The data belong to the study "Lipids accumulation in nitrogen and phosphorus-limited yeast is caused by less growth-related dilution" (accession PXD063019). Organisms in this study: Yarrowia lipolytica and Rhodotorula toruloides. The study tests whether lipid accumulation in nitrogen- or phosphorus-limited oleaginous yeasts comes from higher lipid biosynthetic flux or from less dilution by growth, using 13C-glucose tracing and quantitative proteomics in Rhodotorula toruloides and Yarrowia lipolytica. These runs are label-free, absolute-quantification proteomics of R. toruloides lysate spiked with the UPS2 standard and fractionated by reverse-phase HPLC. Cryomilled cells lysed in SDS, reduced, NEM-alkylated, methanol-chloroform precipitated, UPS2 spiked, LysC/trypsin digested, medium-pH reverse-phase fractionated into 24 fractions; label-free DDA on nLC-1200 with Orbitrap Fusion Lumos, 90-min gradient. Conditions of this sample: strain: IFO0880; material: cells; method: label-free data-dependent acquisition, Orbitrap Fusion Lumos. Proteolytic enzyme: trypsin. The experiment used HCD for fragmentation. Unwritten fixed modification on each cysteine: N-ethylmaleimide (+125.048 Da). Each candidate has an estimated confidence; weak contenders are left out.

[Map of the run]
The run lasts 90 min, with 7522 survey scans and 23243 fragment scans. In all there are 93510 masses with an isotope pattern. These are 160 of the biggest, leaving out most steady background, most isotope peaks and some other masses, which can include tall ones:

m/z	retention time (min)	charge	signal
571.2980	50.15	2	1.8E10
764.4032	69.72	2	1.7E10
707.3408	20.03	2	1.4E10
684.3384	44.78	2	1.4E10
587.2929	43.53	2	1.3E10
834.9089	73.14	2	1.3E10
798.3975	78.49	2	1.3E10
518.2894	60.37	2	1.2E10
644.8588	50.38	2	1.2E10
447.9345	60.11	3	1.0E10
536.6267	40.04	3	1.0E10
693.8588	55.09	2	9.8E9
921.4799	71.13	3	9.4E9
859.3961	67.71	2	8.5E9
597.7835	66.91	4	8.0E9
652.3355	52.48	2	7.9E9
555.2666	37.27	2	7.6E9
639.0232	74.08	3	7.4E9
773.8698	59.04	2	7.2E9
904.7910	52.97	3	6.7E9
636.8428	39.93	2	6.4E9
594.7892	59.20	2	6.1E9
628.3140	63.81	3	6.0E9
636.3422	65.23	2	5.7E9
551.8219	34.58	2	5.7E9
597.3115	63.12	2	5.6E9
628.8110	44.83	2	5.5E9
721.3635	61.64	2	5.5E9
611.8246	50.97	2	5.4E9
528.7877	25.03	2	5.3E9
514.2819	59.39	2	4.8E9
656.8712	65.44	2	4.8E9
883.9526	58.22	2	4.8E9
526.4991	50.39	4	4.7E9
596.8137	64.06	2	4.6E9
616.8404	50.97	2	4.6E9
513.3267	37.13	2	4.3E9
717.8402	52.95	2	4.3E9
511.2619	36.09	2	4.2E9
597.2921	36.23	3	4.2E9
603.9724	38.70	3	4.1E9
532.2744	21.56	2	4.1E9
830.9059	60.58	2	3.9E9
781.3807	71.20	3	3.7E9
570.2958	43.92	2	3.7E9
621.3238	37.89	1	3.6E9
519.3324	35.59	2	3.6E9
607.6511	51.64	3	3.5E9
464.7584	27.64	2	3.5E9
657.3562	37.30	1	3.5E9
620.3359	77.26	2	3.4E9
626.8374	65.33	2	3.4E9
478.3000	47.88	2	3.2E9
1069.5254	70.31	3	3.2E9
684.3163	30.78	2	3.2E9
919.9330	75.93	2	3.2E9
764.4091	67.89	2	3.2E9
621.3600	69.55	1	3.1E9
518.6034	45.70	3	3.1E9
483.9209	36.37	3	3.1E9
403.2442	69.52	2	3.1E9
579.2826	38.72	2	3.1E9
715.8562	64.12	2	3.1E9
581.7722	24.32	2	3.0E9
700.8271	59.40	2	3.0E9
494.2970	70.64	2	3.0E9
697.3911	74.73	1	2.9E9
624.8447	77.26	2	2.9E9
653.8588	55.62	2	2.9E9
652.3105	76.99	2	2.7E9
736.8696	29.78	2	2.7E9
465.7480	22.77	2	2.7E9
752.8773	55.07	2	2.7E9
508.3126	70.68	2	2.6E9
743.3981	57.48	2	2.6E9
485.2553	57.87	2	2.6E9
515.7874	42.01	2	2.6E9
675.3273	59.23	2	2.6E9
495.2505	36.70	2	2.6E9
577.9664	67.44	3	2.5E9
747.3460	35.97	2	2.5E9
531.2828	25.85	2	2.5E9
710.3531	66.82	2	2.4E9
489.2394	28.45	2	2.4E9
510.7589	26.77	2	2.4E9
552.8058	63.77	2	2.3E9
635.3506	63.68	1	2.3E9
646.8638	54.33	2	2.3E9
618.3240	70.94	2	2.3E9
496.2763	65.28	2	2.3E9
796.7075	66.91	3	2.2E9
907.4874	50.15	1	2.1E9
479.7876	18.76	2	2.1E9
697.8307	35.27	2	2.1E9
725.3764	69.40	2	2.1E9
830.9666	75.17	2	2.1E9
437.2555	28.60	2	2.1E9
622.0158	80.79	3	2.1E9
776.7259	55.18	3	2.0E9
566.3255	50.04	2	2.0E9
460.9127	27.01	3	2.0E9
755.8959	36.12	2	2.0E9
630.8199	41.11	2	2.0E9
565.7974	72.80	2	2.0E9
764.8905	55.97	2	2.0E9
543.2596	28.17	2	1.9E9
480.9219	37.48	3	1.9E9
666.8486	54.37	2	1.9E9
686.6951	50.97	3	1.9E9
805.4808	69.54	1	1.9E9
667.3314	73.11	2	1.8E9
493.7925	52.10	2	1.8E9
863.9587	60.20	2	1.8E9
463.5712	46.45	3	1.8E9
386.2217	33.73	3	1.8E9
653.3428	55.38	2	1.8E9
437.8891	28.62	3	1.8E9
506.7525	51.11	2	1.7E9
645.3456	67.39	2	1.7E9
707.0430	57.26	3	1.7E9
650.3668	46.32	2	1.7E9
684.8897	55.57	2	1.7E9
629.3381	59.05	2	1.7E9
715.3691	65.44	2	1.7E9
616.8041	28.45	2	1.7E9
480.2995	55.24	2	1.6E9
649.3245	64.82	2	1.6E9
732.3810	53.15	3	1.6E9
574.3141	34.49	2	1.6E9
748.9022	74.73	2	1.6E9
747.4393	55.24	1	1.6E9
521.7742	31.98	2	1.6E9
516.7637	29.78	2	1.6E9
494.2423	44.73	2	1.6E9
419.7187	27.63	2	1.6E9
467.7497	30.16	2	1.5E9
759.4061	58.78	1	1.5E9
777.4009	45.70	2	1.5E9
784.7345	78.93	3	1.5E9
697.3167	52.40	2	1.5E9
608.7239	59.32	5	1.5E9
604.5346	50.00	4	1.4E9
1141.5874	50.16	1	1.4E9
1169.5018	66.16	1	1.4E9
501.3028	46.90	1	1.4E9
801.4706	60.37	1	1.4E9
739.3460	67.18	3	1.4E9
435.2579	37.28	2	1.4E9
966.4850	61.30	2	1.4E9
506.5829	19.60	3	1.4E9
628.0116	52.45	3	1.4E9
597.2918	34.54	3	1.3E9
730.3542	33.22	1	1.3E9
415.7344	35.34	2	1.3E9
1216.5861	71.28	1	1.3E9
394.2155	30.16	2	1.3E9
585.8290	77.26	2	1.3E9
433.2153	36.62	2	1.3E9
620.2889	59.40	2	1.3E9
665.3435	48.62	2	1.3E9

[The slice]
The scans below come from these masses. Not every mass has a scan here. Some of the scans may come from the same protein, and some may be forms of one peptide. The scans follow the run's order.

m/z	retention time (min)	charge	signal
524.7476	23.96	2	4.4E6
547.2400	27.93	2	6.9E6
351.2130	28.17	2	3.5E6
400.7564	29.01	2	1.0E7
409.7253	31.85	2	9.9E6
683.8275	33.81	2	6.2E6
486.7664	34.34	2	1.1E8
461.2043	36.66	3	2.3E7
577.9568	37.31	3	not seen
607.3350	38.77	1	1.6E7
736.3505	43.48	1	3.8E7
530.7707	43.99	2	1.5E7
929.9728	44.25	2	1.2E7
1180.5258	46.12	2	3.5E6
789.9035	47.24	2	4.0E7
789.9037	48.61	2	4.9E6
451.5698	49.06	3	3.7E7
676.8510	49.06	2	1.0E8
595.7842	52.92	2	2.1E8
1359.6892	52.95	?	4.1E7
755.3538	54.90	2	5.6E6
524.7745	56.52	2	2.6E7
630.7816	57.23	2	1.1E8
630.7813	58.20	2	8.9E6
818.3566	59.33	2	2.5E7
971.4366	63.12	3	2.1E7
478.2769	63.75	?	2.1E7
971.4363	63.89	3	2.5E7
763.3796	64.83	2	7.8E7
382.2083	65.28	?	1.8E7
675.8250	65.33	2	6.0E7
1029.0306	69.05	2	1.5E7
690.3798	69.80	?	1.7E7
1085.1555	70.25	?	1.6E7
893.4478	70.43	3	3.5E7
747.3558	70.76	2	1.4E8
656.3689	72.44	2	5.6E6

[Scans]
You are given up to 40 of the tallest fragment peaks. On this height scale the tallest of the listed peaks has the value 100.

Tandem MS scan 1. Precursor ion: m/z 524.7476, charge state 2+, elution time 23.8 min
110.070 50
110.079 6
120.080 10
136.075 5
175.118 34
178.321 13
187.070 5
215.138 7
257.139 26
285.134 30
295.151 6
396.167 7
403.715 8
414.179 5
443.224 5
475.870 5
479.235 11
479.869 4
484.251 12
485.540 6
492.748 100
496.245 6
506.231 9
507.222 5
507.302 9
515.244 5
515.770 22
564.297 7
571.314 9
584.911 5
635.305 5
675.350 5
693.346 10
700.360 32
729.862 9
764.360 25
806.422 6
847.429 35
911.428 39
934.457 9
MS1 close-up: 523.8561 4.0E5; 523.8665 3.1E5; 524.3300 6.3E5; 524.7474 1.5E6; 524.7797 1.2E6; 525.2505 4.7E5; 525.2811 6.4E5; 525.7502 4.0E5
Fragment assignments: 175.12 (y1 +R), 764.36 (y6), 911.43 (y7 +F), 285.13 (b2 +HF), 414.18 (b3 +E), 700.36 (y6-CH4SO), 847.43 (y7-CH4SO), 396.17 (b3-H2O), 257.14 (a2), 492.75 (parent-CH4SO^2), 110.07 (immonium H), 120.08 (immonium F)
Candidate: HFEM[Oxidation]AIER [secure]

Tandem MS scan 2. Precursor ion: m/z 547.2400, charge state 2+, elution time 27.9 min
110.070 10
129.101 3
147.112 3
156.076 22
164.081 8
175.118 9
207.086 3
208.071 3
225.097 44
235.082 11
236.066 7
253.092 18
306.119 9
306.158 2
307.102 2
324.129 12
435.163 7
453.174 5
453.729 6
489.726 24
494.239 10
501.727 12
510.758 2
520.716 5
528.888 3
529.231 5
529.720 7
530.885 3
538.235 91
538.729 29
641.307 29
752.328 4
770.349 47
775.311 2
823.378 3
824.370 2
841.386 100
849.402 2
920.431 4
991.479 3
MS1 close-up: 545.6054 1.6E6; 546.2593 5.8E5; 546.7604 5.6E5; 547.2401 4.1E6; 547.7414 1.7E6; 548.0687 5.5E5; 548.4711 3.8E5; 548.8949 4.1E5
Fragment assignments: 175.12 (y1 +R), 306.16 (y2 +M), 494.24 (y4 +ST), 641.31 (y5 +F), 770.35 (y6 +E), 841.39 (y7 +A), 489.73 (y8^2 +H), 253.09 (b2 +DH), 324.13 (b3 +A), 453.17 (b4 +E), 823.38 (y7-H2O), 824.37 (y7-NH3), 235.08 (b2-H2O), 306.12 (b3-H2O), 435.16 (b4-H2O), 225.10 (a2), 538.24 (parent-H2O^2), 538.73 (parent-NH3^2), 110.07 (immonium H)
Candidate: DHAEFSTMR [secure]

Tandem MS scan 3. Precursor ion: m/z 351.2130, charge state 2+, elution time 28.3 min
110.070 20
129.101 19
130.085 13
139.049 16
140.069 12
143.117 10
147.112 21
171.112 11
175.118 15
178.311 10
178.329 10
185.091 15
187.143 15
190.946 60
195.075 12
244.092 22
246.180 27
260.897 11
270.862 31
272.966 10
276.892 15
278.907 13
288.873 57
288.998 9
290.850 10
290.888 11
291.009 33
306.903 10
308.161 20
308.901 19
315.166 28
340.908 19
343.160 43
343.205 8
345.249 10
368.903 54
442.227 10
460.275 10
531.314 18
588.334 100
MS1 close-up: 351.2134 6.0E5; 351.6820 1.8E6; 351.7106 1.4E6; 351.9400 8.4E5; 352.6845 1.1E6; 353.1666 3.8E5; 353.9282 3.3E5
Fragment assignments: 147.11 (y1 +K), 246.18 (y2 +V), 345.25 (y3 +V), 460.28 (y4 +D), 531.31 (y5 +A), 588.33 (y6 +G), 171.11 (b2 +LG), 129.10 (y1-H2O), 130.09 (y1-NH3), 143.12 (a2), 244.09 (int. GAD), 343.16 (int. GADV)
Candidate: LGADVVK [probable]

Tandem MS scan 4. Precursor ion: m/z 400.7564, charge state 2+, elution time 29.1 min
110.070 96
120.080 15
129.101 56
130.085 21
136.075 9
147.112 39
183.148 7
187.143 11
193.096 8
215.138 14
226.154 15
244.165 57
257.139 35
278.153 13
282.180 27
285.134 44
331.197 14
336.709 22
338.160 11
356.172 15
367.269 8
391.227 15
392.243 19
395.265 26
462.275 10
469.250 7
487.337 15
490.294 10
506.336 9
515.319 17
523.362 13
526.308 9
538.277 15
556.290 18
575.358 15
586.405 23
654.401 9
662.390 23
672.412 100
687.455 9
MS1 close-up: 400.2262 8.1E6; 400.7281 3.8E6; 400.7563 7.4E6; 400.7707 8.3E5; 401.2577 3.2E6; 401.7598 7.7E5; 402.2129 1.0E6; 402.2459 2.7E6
Fragment assignments: 147.11 (y1 +K), 278.15 (y2 +M), 462.28 (y4 +AL), 575.36 (y5 +L), 672.41 (y6 +P), 336.71 (y6^2), 226.15 (b2 +KP), 523.36 (b5 +LAL), 654.40 (b6 +M), 129.10 (y1-H2O), 130.09 (y1-NH3), 506.34 (b5-NH3), 392.24 (parent-NH3^2), 282.18 (int. PLA), 395.27 (int. PLAL), 526.31 (int. PLALM)
Candidate: KPLALMK [secure]
Another precursor seems to contribute: HFALSPK, 2+, precursor 400.23. Ions: 244.17 (y2), 285.13 (b2), 331.20 (y3), 356.17 (b3), 515.32 (y5), 556.29 (b5), 662.39 (y6)

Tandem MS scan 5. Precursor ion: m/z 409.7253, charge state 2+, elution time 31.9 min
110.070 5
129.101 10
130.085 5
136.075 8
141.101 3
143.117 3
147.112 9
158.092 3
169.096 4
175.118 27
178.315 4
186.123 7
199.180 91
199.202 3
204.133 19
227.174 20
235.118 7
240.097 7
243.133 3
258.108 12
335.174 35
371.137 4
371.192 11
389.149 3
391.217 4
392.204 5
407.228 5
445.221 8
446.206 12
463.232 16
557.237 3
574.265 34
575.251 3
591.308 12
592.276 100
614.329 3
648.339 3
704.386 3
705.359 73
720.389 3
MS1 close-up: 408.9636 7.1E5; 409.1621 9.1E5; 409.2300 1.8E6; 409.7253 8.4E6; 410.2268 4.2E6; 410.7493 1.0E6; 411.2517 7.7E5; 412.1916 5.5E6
Fragment assignments: 147.11 (y1 +K), 204.13 (y2 +G), 335.17 (y3 +M), 463.23 (y4 +Q), 592.28 (y5 +E), 705.36 (y6 +L), 227.17 (b2 +LL), 129.10 (y1-H2O), 130.09 (y1-NH3), 186.12 (y2-H2O), 445.22 (y4-H2O), 446.21 (y4-NH3), 574.27 (y5-H2O), 575.25 (y5-NH3), 199.18 (a2), 240.10 (int. EQ-H2O), 243.13 (int. LE), 258.11 (int. EQ), 371.14 (int. EQM-H2O), 371.19 (int. LEQ), 389.15 (int. EQM)
Candidate: LLEQMGK [secure]

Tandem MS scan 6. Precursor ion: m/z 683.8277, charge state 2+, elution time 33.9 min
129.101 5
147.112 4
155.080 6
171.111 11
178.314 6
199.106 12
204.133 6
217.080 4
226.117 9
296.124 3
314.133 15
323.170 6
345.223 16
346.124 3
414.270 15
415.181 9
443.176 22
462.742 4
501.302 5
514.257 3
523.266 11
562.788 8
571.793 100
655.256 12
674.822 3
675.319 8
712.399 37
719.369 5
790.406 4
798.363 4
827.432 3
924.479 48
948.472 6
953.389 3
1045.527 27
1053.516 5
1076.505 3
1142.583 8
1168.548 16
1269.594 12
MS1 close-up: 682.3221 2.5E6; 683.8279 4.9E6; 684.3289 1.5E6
Fragment assignments: 147.11 (y1 +K), 204.13 (y2 +G), 414.27 (y4 +PL), 501.30 (y5 +S), 712.40 (y7 +PN), 827.43 (y8 +D), 924.48 (y9 +P), 462.74 (y9^2), 1053.52 (y10 +E), 1168.55 (y11 +D), 1269.59 (y12 +T), 199.11 (b2 +PT), 314.13 (b3 +D), 443.18 (b4 +E), 655.26 (b6 +PD), 953.39 (b9 +PNS), 129.10 (y1-H2O), 296.12 (b3-H2O), 171.11 (a2), 415.18 (a4), 674.82 (parent-H2O^2), 675.32 (parent-NH3^2), 217.08 (int. TD), 346.12 (int. TDE)
Candidate: PTDEPDPNSPLGK [secure]

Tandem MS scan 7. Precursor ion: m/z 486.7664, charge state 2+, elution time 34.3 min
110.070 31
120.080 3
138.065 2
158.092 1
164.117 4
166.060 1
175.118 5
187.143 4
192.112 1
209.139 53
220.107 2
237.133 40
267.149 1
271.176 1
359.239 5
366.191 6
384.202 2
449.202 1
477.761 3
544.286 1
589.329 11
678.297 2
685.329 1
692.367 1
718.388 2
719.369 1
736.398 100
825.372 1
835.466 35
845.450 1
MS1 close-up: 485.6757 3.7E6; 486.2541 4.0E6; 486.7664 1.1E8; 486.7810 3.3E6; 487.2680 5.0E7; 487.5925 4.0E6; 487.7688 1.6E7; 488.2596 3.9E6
Fragment assignments: 175.12 (y1 +R), 359.24 (y3 +AL), 589.33 (y5 +TE), 736.40 (y6 +F), 835.47 (y7 +V), 237.13 (b2 +HV), 384.20 (b3 +F), 685.33 (b6 +TEA), 158.09 (y1-NH3), 271.18 (y2-NH3), 718.39 (y6-H2O), 719.37 (y6-NH3), 366.19 (b3-H2O), 209.14 (a2), 477.76 (parent-H2O^2), 449.20 (int. FTEA), 110.07 (immonium H), 120.08 (immonium F)
Candidate: HVFTEALR [secure]

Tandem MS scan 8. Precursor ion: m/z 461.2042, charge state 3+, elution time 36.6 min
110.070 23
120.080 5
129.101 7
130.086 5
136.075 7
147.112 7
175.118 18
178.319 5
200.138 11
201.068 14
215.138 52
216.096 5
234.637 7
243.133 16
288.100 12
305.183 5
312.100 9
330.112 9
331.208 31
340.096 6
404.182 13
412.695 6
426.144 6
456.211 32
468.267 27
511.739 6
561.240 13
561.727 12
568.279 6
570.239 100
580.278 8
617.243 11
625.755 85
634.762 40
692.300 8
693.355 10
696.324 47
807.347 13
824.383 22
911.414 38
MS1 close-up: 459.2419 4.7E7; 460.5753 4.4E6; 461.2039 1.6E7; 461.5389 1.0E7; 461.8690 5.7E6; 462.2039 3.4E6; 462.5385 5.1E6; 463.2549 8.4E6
Fragment assignments: 175.12 (y1 +R), 331.21 (y3 +GV), 468.27 (y4 +H), 234.64 (y4^2), 696.32 (y5 +C), 824.38 (y6 +Q), 412.70 (y6^2), 911.41 (y7 +S), 456.21 (y7^2), 570.24 (y8^2 +C), 634.76 (y9^2 +E), 243.13 (b2 +LE), 404.18 (y6-NH3^2), 561.73 (y8-NH3^2), 625.76 (y9-H2O^2), 215.14 (a2), 216.10 (int. SQ), 110.07 (immonium H)
Candidate: LECSQCHGVR [secure]

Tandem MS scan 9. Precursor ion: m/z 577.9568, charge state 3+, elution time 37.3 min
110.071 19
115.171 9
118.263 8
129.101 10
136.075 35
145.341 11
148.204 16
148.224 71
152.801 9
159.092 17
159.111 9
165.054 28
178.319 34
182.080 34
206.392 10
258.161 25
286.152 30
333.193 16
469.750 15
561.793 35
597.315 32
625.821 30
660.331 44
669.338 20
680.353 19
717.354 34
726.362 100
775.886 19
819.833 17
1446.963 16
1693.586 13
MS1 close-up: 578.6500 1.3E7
Fragment assignments: no ion series assigned
Candidate: no reliable match

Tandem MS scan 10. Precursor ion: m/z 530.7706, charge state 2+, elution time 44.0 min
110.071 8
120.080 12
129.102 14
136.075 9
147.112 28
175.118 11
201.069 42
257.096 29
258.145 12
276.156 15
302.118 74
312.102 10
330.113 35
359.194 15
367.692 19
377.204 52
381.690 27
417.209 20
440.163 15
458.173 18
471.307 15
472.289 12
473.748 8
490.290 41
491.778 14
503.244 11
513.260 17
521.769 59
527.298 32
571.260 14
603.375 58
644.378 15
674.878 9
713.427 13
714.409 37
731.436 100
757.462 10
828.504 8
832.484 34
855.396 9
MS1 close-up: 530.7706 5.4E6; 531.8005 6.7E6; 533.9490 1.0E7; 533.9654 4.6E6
Fragment assignments: 147.11 (y1 +K), 276.16 (y2 +E), 377.20 (y3 +T), 490.29 (y4 +L), 603.38 (y5 +L), 731.44 (y6 +Q), 832.48 (y7 +T), 330.11 (b2 +CT), 458.17 (b3 +Q), 571.26 (b4 +L), 129.10 (y1-H2O), 258.15 (y2-H2O), 359.19 (y3-H2O), 713.43 (y6-H2O), 714.41 (y6-NH3), 312.10 (b2-H2O), 440.16 (b3-H2O), 201.07 (a1), 302.12 (a2), 521.77 (parent-H2O^2)
Candidate: CTQLLTEK [secure]

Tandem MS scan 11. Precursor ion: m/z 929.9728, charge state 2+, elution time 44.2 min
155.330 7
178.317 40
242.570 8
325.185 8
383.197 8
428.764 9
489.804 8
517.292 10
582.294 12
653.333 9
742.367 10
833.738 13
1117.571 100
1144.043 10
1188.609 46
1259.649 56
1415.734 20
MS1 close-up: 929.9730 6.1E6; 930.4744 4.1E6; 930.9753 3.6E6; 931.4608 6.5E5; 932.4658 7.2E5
Fragment assignments: 517.29 (y5), 1117.57 (y11), 1188.61 (y12 +A), 1259.65 (y13 +A), 1415.73 (y15 +GV), 742.37 (b9), 582.29 (b7-H2O), 653.33 (b8-H2O)
Candidate: AATAEGVAAPEATTTVGDVK [probable]

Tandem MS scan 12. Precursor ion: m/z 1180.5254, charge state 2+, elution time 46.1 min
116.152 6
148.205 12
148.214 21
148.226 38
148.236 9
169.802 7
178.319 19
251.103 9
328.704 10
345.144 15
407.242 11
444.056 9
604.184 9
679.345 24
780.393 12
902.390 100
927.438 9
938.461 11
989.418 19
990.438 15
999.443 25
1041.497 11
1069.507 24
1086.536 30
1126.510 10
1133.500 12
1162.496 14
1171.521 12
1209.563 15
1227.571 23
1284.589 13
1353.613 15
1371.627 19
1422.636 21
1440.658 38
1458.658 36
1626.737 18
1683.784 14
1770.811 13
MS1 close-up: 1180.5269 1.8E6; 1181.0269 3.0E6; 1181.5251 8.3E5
Fragment assignments: 345.14 (y2 +YY), 902.39 (y9), 989.42 (y10 +S), 407.24 (b4), 679.35 (b7 +SNA), 780.39 (b8 +T), 938.46 (b10 +GT), 1069.51 (b11 +M), 1126.51 (b12 +G), 1227.57 (b13 +T), 1284.59 (b14 +G), 1371.63 (b15 +S), 1458.66 (b16 +S), 1626.74 (b18 +PA), 1683.78 (b19 +G), 1770.81 (b20 +S), 1209.56 (b13-H2O), 1353.61 (b15-H2O), 1440.66 (b16-H2O), 927.44 (b21-H2O^2), 999.44 (b23-H2O^2), 1171.52 (parent-H2O^2), 251.10 (int. SY)
Candidate: VGLHSNATGTMGTGSSPAGSTGSYY [secure]

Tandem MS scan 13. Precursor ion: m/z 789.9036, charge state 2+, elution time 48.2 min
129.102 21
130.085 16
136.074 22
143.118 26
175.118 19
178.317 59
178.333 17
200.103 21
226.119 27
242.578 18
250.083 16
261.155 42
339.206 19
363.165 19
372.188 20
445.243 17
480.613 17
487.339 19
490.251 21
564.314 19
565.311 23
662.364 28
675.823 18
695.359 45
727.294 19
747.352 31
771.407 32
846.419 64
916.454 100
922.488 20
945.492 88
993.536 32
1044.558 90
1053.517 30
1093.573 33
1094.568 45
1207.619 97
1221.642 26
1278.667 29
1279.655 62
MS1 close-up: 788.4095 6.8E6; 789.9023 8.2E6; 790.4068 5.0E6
Fragment assignments: 490.25 (y4), 747.35 (y6 +EQ), 846.42 (y7 +V), 945.49 (y8 +V), 1044.56 (y9 +V), 1207.62 (y10 +Y), 372.19 (b4), 129.10 (y1-H2O), 130.09 (y1-NH3), 226.12 (b3-H2O), 363.17 (int. AQY), 136.07 (immonium Y)
Candidate: ATAQYVVVEQVDEK [probable]

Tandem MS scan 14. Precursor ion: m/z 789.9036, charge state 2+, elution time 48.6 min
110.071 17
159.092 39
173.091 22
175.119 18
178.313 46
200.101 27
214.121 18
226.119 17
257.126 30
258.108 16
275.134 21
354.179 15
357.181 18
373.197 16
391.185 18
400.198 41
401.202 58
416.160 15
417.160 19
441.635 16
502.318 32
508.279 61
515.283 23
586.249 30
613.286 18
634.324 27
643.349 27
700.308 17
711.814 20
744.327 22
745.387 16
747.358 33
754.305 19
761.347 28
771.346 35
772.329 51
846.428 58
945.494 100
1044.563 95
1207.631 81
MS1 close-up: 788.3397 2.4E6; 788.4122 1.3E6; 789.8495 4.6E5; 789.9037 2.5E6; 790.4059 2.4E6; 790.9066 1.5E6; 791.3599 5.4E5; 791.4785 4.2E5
The same precursor as scan 13 and at about the same time. Recurring here: scan 13's y6, y7, y8, y9 and y10.
Fragment assignments: 391.19 (y3 +DEK), 747.36 (y6 +EQV), 846.43 (y7 +V), 945.49 (y8 +V), 1044.56 (y9 +V), 1207.63 (y10 +Y), 173.09 (b2 +AT), 634.32 (b6), 745.39 (y13-H2O^2), 226.12 (b3-H2O), 354.18 (b4-H2O), 357.18 (int. VEQ)
Candidate: ATAQYVVVEQVDEK [secure]

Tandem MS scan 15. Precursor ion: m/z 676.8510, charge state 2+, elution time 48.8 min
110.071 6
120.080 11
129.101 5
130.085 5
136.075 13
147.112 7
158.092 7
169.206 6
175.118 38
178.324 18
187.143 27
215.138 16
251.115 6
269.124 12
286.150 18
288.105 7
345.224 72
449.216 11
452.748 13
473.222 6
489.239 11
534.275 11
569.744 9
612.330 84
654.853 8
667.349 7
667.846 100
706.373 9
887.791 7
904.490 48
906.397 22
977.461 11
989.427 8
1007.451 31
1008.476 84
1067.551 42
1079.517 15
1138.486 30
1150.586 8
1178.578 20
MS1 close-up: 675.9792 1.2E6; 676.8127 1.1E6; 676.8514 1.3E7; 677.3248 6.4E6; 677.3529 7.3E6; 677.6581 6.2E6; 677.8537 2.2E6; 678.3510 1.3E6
Fragment assignments: 175.12 (y1 +R), 345.22 (y3 +AV), 904.49 (y8), 452.75 (y8^2), 1067.55 (y9 +Y), 534.28 (y9^2), 612.33 (y10^2 +R), 286.15 (b2 +ER), 449.22 (b3 +Y), 1008.48 (b8), 1079.52 (b9 +A), 1178.58 (b10 +V), 158.09 (y1-NH3), 269.12 (b2-NH3), 1150.59 (a10), 667.85 (parent-H2O^2), 120.08 (immonium F), 136.08 (immonium Y)
Candidate: ERYPTFVDAVR [secure]

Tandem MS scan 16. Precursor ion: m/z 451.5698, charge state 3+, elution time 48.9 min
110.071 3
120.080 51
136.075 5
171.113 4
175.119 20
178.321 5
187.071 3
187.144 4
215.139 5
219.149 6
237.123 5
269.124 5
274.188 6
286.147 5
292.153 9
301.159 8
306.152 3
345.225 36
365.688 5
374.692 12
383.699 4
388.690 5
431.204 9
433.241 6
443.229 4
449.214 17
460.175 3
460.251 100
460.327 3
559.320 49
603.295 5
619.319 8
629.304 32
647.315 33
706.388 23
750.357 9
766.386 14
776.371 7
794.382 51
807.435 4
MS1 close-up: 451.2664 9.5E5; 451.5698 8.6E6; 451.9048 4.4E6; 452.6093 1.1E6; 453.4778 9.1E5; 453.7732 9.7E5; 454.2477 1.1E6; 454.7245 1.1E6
Same neutral mass as scan 15, in a different charge state and at about the same time. The peaks in common include that scan's b3, y1 and y3.
Fragment assignments: 175.12 (y1 +R), 274.19 (y2 +V), 345.23 (y3 +A), 460.25 (y4 +D), 559.32 (y5 +V), 706.39 (y6 +F), 807.44 (y7 +T), 449.21 (b3 +ERY), 647.32 (b5 +PT), 794.38 (b6 +F), 443.23 (y4-NH3), 269.12 (b2-NH3), 431.20 (b3-H2O), 629.30 (b5-H2O), 776.37 (b6-H2O), 388.69 (b6-H2O^2), 619.32 (a5), 766.39 (a6), 171.11 (int. AV), 187.07 (int. DA), 120.08 (immonium F), 136.08 (immonium Y)
Candidate: ERYPTFVDAVR [secure]

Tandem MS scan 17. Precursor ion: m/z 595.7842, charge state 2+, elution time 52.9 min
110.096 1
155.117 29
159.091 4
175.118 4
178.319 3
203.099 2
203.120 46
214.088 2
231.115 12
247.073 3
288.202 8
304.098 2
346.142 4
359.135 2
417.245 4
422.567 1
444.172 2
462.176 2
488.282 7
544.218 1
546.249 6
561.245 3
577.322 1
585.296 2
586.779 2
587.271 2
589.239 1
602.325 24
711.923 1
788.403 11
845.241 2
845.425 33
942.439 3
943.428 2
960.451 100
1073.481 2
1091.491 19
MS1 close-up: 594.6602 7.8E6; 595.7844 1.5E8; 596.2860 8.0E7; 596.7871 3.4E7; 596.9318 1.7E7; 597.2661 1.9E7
Fragment assignments: 175.12 (y1 +R), 288.20 (y2 +L), 417.25 (y3 +E), 488.28 (y4 +A), 602.33 (y5 +N), 788.40 (y6 +W), 845.43 (y7 +G), 960.45 (y8 +D), 1091.49 (y9 +M), 546.25 (y9^2), 231.12 (b2 +VM), 346.14 (b3 +D), 589.24 (b5 +GW), 585.30 (y5-NH3), 942.44 (y8-H2O), 943.43 (y8-NH3), 1073.48 (y9-H2O), 203.12 (a2), 561.25 (a5), 586.78 (parent-H2O^2), 587.27 (parent-NH3^2), 247.07 (int. MD), 359.14 (int. DGW), 159.09 (immonium W)
Candidate: VMDGWNAELR [secure]

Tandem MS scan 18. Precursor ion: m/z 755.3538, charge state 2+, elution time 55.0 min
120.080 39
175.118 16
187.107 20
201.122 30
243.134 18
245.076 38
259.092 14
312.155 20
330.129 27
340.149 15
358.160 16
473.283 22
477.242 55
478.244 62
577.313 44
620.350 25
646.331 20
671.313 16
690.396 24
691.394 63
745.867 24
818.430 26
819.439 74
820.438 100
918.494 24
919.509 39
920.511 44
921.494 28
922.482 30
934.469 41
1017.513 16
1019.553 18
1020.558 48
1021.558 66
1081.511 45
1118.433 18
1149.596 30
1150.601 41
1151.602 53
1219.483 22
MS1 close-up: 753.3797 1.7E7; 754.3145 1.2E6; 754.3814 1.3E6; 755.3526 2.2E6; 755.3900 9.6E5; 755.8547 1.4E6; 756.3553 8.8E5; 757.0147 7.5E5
Fragment assignments: 175.12 (y1 +R), 473.28 (y4 +GLQ), 620.35 (y5 +F), 691.39 (y6 +A), 820.44 (y7 +E), 934.47 (y8 +N), 1081.51 (y9 +M[Oxidation]), 330.13 (b3 +DVD), 1017.51 (y9-CH4SO), 187.11 (a2), 120.08 (immonium F)
Candidate: DVDVM[Oxidation]NEAFGLQR [secure]

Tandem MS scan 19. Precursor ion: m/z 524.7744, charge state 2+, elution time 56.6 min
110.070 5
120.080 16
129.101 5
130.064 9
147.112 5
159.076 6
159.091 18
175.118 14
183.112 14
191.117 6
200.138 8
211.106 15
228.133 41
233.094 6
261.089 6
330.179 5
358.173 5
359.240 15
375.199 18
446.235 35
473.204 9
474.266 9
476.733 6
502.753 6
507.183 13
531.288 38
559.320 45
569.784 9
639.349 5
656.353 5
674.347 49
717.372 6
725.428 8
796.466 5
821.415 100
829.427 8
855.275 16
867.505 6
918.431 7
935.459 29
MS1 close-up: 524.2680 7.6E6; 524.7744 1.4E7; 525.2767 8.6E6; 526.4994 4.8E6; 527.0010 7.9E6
Fragment assignments: 175.12 (y1 +R), 446.24 (y4 +AAE), 559.32 (y5 +L), 821.42 (y7 +FD), 935.46 (y8 +N), 228.13 (b2 +LN), 375.20 (b3 +F), 674.35 (b6 +DLA), 918.43 (y8-NH3), 211.11 (b2-NH3), 358.17 (b3-NH3), 473.20 (b4-NH3), 200.14 (a2), 120.08 (immonium F)
Candidate: LNFDLAAER [secure]

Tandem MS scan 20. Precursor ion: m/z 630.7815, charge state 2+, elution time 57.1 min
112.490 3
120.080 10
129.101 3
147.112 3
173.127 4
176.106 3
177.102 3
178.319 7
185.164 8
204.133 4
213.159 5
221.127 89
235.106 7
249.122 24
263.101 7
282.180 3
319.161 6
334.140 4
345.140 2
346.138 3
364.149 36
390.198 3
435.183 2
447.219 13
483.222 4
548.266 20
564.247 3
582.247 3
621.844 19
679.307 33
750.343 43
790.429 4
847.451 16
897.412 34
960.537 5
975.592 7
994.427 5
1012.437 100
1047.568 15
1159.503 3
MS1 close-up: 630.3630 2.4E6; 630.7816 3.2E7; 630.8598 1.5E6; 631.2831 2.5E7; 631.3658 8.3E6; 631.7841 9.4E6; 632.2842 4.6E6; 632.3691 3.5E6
Fragment assignments: 147.11 (y1 +K), 204.13 (y2 +G), 319.16 (y3 +D), 390.20 (y4 +A), 447.22 (y5 +G), 548.27 (y6 +T), 679.31 (y7 +M), 750.34 (y8 +A), 897.41 (y9 +F), 1012.44 (y10 +D), 1159.50 (y11 +F), 249.12 (b2 +TF), 364.15 (b3 +D), 129.10 (y1-H2O), 994.43 (y10-H2O), 346.14 (b3-H2O), 564.25 (b5-H2O), 221.13 (a2), 235.11 (int. FD-CO), 263.10 (int. FD), 334.14 (int. DFA), 345.14 (int. TGAD), 120.08 (immonium F)
Candidate: TFDFAMTGADGK [secure]

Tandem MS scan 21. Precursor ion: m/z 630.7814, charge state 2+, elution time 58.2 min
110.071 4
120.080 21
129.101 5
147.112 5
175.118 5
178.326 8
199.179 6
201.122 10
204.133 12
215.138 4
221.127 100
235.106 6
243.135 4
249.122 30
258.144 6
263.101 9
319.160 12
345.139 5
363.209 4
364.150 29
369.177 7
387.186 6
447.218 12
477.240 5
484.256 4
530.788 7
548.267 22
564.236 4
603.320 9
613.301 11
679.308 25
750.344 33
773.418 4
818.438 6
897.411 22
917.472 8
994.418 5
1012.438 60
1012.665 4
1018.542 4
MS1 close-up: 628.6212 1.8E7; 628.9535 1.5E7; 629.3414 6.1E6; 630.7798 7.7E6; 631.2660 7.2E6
Same precursor as scan 20. Recurring here: that scan's y2, y3, y5, y6, y7, y8, y9 and y10.
Fragment assignments: 147.11 (y1 +K), 204.13 (y2 +G), 319.16 (y3 +D), 447.22 (y5 +GA), 548.27 (y6 +T), 679.31 (y7 +M), 750.34 (y8 +A), 897.41 (y9 +F), 1012.44 (y10 +D), 249.12 (b2 +TF), 364.15 (b3 +D), 129.10 (y1-H2O), 994.42 (y10-H2O), 221.13 (a2), 235.11 (int. FD-CO), 263.10 (int. FD), 345.14 (int. TGAD), 120.08 (immonium F)
Candidate: TFDFAMTGADGK [secure]

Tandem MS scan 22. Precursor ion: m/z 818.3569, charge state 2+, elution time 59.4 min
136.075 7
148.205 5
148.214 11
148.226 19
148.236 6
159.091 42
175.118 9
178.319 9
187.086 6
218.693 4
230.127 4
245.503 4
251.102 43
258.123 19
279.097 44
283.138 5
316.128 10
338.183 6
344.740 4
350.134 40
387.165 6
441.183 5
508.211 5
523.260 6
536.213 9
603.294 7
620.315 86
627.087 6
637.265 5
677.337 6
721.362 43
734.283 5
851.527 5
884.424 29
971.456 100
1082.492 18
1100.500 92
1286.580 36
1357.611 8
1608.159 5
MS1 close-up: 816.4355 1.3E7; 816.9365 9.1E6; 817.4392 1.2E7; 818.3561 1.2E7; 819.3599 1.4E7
Fragment assignments: 175.12 (y1 +R), 338.18 (y2 +Y), 523.26 (y4 +GQ), 620.32 (y5 +P), 721.36 (y6 +T), 884.42 (y7 +Y), 971.46 (y8 +S), 1100.50 (y9 +E), 1286.58 (y10 +W), 1357.61 (y11 +A), 279.10 (b2 +DY), 350.13 (b3 +A), 536.21 (b4 +W), 603.29 (y5-NH3), 1082.49 (y9-H2O), 734.28 (b6-H2O), 251.10 (a2), 230.13 (int. AW-CO), 258.12 (int. AW), 283.14 (int. PGQ), 316.13 (int. WE), 387.17 (int. AWE), 136.08 (immonium Y), 159.09 (immonium W)
Candidate: DYAWESYTPGQYR [secure]

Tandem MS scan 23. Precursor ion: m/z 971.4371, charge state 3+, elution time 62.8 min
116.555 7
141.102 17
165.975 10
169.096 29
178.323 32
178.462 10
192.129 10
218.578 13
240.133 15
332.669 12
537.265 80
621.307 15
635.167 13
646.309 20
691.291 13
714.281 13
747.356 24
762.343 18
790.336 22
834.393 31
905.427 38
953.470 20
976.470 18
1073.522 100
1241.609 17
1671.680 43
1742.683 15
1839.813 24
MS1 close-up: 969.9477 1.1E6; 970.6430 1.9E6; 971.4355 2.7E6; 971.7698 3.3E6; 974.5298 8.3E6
Fragment assignments: 646.31 (y8), 747.36 (y9 +T), 834.39 (y10 +S), 905.43 (y11 +A), 976.47 (y12 +A), 1073.52 (y13 +P), 537.27 (y13^2), 1241.61 (y15 +PA), 621.31 (y15^2), 1671.68 (b15), 1839.81 (b17 +PA), 141.10 (int. PA-CO), 169.10 (int. PA), 240.13 (int. APA)
Candidate: AVEWLFSHPDDDGSDPAPAASTGAGGGAEK [uncertain]

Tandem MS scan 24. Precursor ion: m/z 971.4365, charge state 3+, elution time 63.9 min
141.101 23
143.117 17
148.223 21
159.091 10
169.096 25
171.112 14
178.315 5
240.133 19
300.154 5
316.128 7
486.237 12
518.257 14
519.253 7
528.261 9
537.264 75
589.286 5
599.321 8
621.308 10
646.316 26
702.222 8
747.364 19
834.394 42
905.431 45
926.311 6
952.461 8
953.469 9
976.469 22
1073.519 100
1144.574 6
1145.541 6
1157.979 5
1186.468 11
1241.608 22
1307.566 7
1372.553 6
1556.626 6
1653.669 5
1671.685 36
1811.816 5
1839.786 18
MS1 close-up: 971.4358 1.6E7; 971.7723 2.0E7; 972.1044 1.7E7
Fragment assignments: 518.26 (y6), 589.29 (y7 +A), 646.32 (y8 +G), 747.36 (y9 +T), 834.39 (y10 +S), 905.43 (y11 +A), 976.47 (y12 +A), 1073.52 (y13 +P), 537.26 (y13^2), 1144.57 (y14 +A), 1241.61 (y15 +P), 621.31 (y15^2), 171.11 (b2 +AV), 300.15 (b3 +E), 486.24 (b4 +W), 599.32 (b5 +L), 1671.69 (b15), 1839.79 (b17 +PA), 528.26 (y13-H2O^2), 952.46 (b8-H2O), 1653.67 (b15-H2O), 143.12 (a2), 141.10 (int. PA-CO), 169.10 (int. PA), 240.13 (int. APA), 316.13 (int. EW), 159.09 (immonium W), 953.47 (b8-H2O M+1)
Candidate: AVEWLFSHPDDDGSDPAPAASTGAGGGAEK [probable]

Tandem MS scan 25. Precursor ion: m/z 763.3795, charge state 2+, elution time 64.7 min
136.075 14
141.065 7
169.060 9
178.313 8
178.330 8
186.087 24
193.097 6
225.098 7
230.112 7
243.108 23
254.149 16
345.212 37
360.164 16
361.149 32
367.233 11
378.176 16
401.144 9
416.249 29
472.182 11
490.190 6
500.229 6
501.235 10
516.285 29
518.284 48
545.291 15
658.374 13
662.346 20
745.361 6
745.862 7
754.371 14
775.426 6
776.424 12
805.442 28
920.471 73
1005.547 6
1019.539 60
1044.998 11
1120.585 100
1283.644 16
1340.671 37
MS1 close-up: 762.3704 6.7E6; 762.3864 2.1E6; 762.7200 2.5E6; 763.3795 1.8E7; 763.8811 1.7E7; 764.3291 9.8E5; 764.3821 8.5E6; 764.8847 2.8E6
Fragment assignments: 345.21 (y3 +PTK), 416.25 (y4 +A), 545.29 (y5 +E), 658.37 (y6 +L), 805.44 (y7 +F), 920.47 (y8 +D), 1019.54 (y9 +V), 1120.59 (y10 +T), 1283.64 (y11 +Y), 1340.67 (y12 +G), 186.09 (b2 +AN), 243.11 (b3 +G), 169.06 (b2-NH3), 225.10 (b3-H2O), 490.19 (b5-NH3), 754.37 (parent-H2O^2), 136.08 (immonium Y)
Candidate: ANGYTVDFLEAPTK [secure]

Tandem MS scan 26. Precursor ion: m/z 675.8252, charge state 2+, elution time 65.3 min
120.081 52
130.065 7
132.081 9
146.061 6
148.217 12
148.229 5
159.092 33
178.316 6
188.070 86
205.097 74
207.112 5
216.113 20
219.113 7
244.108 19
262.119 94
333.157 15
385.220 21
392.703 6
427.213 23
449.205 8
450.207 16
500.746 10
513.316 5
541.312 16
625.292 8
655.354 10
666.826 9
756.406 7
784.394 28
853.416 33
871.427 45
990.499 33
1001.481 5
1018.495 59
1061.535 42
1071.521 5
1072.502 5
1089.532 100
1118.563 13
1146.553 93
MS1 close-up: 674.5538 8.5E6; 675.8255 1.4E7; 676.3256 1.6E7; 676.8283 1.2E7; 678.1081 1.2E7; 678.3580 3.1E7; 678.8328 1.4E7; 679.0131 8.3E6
Fragment assignments: 205.10 (y1 +W), 262.12 (y2 +G), 333.16 (y3 +A), 385.22 (b3 +RLD), 541.31 (b5 +GV), 655.35 (b6 +N), 784.39 (b7 +E), 392.70 (b7^2), 871.43 (b8 +S), 1018.50 (b9 +F), 1089.53 (b10 +A), 1146.55 (b11 +G), 244.11 (y2-H2O), 853.42 (b8-H2O), 427.21 (b8-H2O^2), 500.75 (b9-H2O^2), 1071.52 (b10-H2O), 1072.50 (b10-NH3), 513.32 (a5), 756.41 (a7), 990.50 (a9), 1061.54 (a10), 1118.56 (a11), 666.83 (parent-H2O^2), 219.11 (int. FA), 120.08 (immonium F), 159.09 (immonium W)
Candidate: RLDGVNESFAGW [secure]

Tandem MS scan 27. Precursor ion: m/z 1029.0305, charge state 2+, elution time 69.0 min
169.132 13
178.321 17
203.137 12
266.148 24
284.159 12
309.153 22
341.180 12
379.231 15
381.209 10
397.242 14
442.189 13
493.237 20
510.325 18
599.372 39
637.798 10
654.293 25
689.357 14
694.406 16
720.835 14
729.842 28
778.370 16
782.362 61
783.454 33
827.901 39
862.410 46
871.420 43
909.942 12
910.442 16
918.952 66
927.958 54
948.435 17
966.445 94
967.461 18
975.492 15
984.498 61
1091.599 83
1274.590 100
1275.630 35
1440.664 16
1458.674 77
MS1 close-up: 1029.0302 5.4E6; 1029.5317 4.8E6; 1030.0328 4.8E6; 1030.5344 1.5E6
Fragment assignments: 203.14 (y2 +LA), 599.37 (y6), 783.45 (y8 +PS), 1091.60 (y11 +PPN), 341.18 (b3 +KPD), 782.36 (b7), 966.45 (b9 +PS), 1274.59 (b12 +PPN), 637.80 (b12^2), 1458.67 (b14 +PS), 729.84 (b14^2), 778.37 (b15^2 +P), 827.90 (b16^2 +V), 871.42 (b17^2 +S), 927.96 (b18^2 +L), 984.50 (b19^2 +L), 948.44 (b9-H2O), 1440.66 (b14-H2O), 720.84 (b14-H2O^2), 862.41 (b17-H2O^2), 918.95 (b18-H2O^2), 975.49 (b19-H2O^2), 266.15 (int. SPV-H2O), 284.16 (int. SPV), 309.15 (int. PPN), 381.21 (int. PSPV), 397.24 (int. PVSL), 442.19 (int. PSEQ), 493.24 (int. PSPPN), 510.33 (int. PVSLL)
Candidate: KPDPSEQPSPPNPSPVSLLA [secure]

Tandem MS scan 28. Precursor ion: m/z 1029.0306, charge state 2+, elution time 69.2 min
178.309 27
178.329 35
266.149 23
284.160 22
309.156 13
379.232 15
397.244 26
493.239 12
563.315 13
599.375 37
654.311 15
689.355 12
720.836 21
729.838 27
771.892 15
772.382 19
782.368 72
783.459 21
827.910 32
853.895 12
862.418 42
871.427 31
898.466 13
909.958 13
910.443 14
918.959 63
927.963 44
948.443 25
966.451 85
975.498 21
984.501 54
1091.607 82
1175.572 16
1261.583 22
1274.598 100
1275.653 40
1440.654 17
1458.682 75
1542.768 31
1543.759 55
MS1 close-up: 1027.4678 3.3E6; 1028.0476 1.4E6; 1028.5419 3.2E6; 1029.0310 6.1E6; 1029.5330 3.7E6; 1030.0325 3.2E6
The same precursor as scan 27 and at about the same time. Recurring here: that scan's b14, b16^2, b17^2, b18^2, b19^2, y6, y8 and y11.
Fragment assignments: 599.38 (y6), 783.46 (y8 +PS), 1091.61 (y11 +PPN), 654.31 (b6), 782.37 (b7 +Q), 966.45 (b9 +PS), 1274.60 (b12 +PPN), 1458.68 (b14 +PS), 827.91 (b16^2 +PV), 871.43 (b17^2 +S), 927.96 (b18^2 +L), 984.50 (b19^2 +L), 948.44 (b9-H2O), 720.84 (b14-H2O^2), 862.42 (b17-H2O^2), 918.96 (b18-H2O^2), 975.50 (b19-H2O^2), 266.15 (int. SPV-H2O), 284.16 (int. SPV), 309.16 (int. PPN), 397.24 (int. PVSL), 493.24 (int. PSPPN)
Candidate: KPDPSEQPSPPNPSPVSLLA [probable]

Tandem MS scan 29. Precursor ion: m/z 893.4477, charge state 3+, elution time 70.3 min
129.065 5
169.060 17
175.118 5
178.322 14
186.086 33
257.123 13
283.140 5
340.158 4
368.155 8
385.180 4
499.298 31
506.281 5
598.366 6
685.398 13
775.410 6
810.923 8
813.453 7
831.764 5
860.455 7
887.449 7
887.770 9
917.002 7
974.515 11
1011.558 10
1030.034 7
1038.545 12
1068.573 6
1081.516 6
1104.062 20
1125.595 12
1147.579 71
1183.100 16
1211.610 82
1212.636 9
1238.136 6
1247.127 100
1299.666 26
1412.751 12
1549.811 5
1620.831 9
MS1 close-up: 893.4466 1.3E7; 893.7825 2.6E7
Fragment assignments: 175.12 (y1 +R), 499.30 (y4 +PQV), 598.37 (y5 +V), 685.40 (y6 +S), 813.45 (y7 +Q), 1011.56 (y9 +PT), 506.28 (y9^2), 1068.57 (y10 +G), 1125.60 (y11 +G), 1212.64 (y12 +S), 1299.67 (y13 +S), 1412.75 (y14 +L), 1549.81 (y15 +H), 775.41 (y15^2), 1620.83 (y16 +A), 810.92 (y16^2), 860.46 (y17^2 +V), 917.00 (y18^2 +L), 974.52 (y19^2 +D), 1038.55 (y20^2 +Q), 1104.06 (y21^2 +M), 1147.58 (y22^2 +S), 1183.10 (y23^2 +A), 1211.61 (y24^2 +G), 1247.13 (y25^2 +A), 186.09 (b2 +GQ), 257.12 (b3 +A), 385.18 (b5 +GA), 1030.03 (y20-NH3^2), 1238.14 (y25-H2O^2), 169.06 (b2-NH3), 368.16 (b5-NH3), 1081.52 (b23-H2O^2), 887.45 (parent-H2O^3), 887.77 (parent-NH3^3), 129.07 (int. AG)
Candidate: GQAGASMQDLVAHLSSGGPTQSVPQVR [secure]

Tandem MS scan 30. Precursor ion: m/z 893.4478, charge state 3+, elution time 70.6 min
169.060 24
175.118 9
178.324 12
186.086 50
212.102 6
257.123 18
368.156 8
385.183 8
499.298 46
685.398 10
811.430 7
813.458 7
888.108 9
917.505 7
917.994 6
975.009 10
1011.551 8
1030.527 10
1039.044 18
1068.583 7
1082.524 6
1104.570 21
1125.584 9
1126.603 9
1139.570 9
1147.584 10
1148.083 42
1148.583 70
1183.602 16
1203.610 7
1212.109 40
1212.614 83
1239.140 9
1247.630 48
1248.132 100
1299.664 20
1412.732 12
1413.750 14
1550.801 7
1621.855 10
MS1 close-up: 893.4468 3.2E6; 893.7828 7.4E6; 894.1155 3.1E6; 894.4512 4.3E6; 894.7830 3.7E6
The same precursor as scan 29 and at about the same time. The peaks in common include that scan's y7, y9, y10, y11, y12, y13, y14 and y22^2.
Fragment assignments: 175.12 (y1 +R), 499.30 (y4 +PQV), 685.40 (y6 +SV), 813.46 (y7 +Q), 1011.55 (y9 +PT), 1068.58 (y10 +G), 1125.58 (y11 +G), 1212.61 (y12 +S), 1299.66 (y13 +S), 1412.73 (y14 +L), 1147.58 (y22^2), 186.09 (b2 +GQ), 257.12 (b3 +A), 385.18 (b5 +GA), 169.06 (b2-NH3), 368.16 (b5-NH3), 212.10 (int. GGP)
Candidate: GQAGASMQDLVAHLSSGGPTQSVPQVR [secure]

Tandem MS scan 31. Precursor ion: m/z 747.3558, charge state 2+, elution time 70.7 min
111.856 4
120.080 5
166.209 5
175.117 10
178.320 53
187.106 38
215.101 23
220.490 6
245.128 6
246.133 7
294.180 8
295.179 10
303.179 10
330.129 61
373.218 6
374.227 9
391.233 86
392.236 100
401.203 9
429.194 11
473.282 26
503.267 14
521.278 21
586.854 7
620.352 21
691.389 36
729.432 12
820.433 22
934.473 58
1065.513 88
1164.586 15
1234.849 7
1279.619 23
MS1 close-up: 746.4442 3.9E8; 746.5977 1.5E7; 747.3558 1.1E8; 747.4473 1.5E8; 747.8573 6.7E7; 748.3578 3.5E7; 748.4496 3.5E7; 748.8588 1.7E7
Relative to scan 18, this peptide measures about 16.00 Da lighter. The peaks in common include scan 18's b3, y1, y4, y5, y6, y7 and y8. Shifted by that mass: scan 18's y9 to 1065.51.
Fragment assignments: 175.12 (y1 +R), 303.18 (y2 +Q), 473.28 (y4 +GL), 620.35 (y5 +F), 691.39 (y6 +A), 820.43 (y7 +E), 934.47 (y8 +N), 1065.51 (y9 +M), 1164.59 (y10 +V), 1279.62 (y11 +D), 215.10 (b2 +DV), 330.13 (b3 +D), 429.19 (b4 +V), 187.11 (a2), 401.20 (a4), 120.08 (immonium F)
Candidate: DVDVMNEAFGLQR [secure]

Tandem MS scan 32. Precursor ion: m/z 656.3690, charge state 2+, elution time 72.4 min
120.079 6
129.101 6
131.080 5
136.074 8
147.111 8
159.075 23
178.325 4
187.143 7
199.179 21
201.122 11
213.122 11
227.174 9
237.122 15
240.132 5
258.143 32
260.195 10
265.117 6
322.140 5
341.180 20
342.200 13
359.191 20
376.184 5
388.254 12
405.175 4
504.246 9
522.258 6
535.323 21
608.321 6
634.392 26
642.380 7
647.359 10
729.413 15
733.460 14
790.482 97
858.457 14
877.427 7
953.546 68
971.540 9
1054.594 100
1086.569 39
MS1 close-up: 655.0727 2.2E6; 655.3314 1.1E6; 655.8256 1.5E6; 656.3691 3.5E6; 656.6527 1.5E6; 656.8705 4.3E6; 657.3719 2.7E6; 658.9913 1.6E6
Fragment assignments: 147.11 (y1 +K), 260.20 (y2 +L), 388.25 (y4 +GA), 535.32 (y5 +F), 634.39 (y6 +V), 733.46 (y7 +V), 790.48 (y8 +G), 953.55 (y9 +Y), 1054.59 (y10 +T), 159.08 (b2 +TG), 258.14 (b3 +V), 359.19 (b4 +T), 522.26 (b5 +Y), 129.10 (y1-H2O), 240.13 (b3-H2O), 341.18 (b4-H2O), 504.25 (b5-H2O), 131.08 (a2), 647.36 (parent-H2O^2), 201.12 (int. VT), 237.12 (int. TY-CO), 265.12 (int. TY), 322.14 (int. TYG), 120.08 (immonium F), 136.07 (immonium Y)
Candidate: TGVTYGVVFGALK [secure]
Another precursor seems to contribute: LIDLESPAEVVK, 2+, precursor 656.87. Ions: 227.17 (b2), 342.20 (b3), 642.38 (y6), 729.41 (y7), 858.46 (y8), 971.54 (y9), 1086.57 (y10)

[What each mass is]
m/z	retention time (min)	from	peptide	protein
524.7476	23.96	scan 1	HFEM[Oxidation]AIER	Proteophosphoglycan ppg4 (A0A0K3C7B6)
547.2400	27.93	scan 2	DHAEFSTMR	Ubiquitin carboxyl-terminal hydrolase (A0A0K3CHM8)
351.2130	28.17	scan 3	LGADVVK	Proteophosphoglycan ppg4 (A0A0K3C7B6)
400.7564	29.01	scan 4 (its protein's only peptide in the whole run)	KPLALMK	40S ribosomal protein s15 (A0A511KDW7) (rests on one peptide)
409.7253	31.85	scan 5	LLEQMGK	Galactokinase (A0A2T0AAD8)
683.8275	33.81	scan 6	PTDEPDPNSPLGK	Proteophosphoglycan ppg4 (A0A0K3C7B6)
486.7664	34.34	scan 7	HVFTEALR	Galactokinase (A0A2T0AAD8)
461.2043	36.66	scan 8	LECSQCHGVR	Ubiquitin carboxyl-terminal hydrolase (A0A0K3CHM8)
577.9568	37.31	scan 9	no label	-
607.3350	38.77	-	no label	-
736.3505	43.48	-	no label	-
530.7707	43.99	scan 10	CTQLLTEK	Proteophosphoglycan ppg4 (A0A0K3C7B6)
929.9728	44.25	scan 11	AATAEGVAAPEATTTVGDVK	Lysine--tRNA ligase (A0A0K3C937)
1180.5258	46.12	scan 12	VGLHSNATGTMGTGSSPAGSTGSYY	Proteophosphoglycan ppg4 (A0A0K3C7B6)
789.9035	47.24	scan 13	ATAQYVVVEQVDEK	Ubiquitin carboxyl-terminal hydrolase (A0A0K3CHM8)
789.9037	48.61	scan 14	ATAQYVVVEQVDEK	Ubiquitin carboxyl-terminal hydrolase (A0A0K3CHM8)
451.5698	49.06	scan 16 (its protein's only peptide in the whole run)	ERYPTFVDAVR	NOP7 (rests on one peptide)
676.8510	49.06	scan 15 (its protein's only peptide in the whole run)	ERYPTFVDAVR	NOP7 (rests on one peptide)
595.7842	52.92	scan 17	VMDGWNAELR	Uncharacterized protein (A0A0K3CP54)
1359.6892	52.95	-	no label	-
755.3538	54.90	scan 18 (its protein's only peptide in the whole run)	DVDVM[Oxidation]NEAFGLQR	BY PROTMAP: gi|472584521|gb|EMS22107.1| nucleoporin Nup44 [Rhodosporidium toruloides NP11] gi|647399372|emb|CDR43998.1| RHTO0S08e09142g1_1 [Rhodosporidium toruloides] (A0A0K3CFB3) (rests on one peptide)
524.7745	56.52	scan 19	LNFDLAAER	DASH complex subunit DAM1 (A0A0K3CJ61)
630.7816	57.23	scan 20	TFDFAMTGADGK	Ubiquitin carboxyl-terminal hydrolase (A0A0K3CHM8)
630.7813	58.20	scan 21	TFDFAMTGADGK	Ubiquitin carboxyl-terminal hydrolase (A0A0K3CHM8)
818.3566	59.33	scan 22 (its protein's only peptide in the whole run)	DYAWESYTPGQYR	PH domain-containing protein (A0A2T0AIP8) (rests on one peptide)
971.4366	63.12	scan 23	AVEWLFSHPDDDGSDPAPAASTGAGGGAEK (uncertain)	Ubiquitin carboxyl-terminal hydrolase (A0A0K3CHM8), if the peptide is right
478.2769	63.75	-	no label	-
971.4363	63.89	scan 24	AVEWLFSHPDDDGSDPAPAASTGAGGGAEK	Ubiquitin carboxyl-terminal hydrolase (A0A0K3CHM8)
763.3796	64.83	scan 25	ANGYTVDFLEAPTK	DASH complex subunit DAM1 (A0A0K3CJ61)
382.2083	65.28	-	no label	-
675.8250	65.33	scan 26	RLDGVNESFAGW	DASH complex subunit DAM1 (A0A0K3CJ61)
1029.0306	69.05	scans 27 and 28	KPDPSEQPSPPNPSPVSLLA	Proteophosphoglycan ppg4 (A0A0K3C7B6)
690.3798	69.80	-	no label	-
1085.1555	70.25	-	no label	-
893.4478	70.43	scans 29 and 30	GQAGASMQDLVAHLSSGGPTQSVPQVR	DASH complex subunit DAM1 (A0A0K3CJ61)
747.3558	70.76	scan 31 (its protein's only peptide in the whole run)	DVDVMNEAFGLQR	BY PROTMAP: gi|472584521|gb|EMS22107.1| nucleoporin Nup44 [Rhodosporidium toruloides NP11] gi|647399372|emb|CDR43998.1| RHTO0S08e09142g1_1 [Rhodosporidium toruloides] (A0A0K3CFB3) (rests on one peptide)
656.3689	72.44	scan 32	TGVTYGVVFGALK	Uncharacterized protein (A0A0K3CP54)

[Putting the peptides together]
- Scans 1, 3, 6, 10, 12, 27 and 28: 6 peptides of Proteophosphoglycan ppg4 (FGENESH: predicted gene_2.624, A0A0K3C7B6). These scans cover residues 136-155, 205-229, 643-655, 686-692, 695-702 and 861-868 of its 955 residues.
- Scans 2, 8, 13, 14, 20, 21 and 24: 5 peptides of Ubiquitin carboxyl-terminal hydrolase (FGENESH: predicted gene_7.236, A0A0K3CHM8). These scans cover residues 133-146, 291-302, 423-431, 470-479 and 727-756 of its 840 residues. Scan 23 may belong here too.
- Scans 5 and 7: 2 peptides of Galactokinase (AAT19DRAFT_13990, A0A2T0AAD8). These scans cover residues 468-475 and 543-549 of its 648 residues.
- Scans 17 and 32: 2 peptides of Uncharacterized protein (FGENESH: predicted gene_17.113, A0A0K3CP54). These scans cover residues 276-285 and 419-431 of its 991 residues.
- Scans 19, 25, 26, 29 and 30: 4 peptides of DASH complex subunit DAM1 (FGENESH: predicted gene_11.61, A0A0K3CJ61). These scans cover residues 88-99, 105-127 and 266-292 of its 326 residues.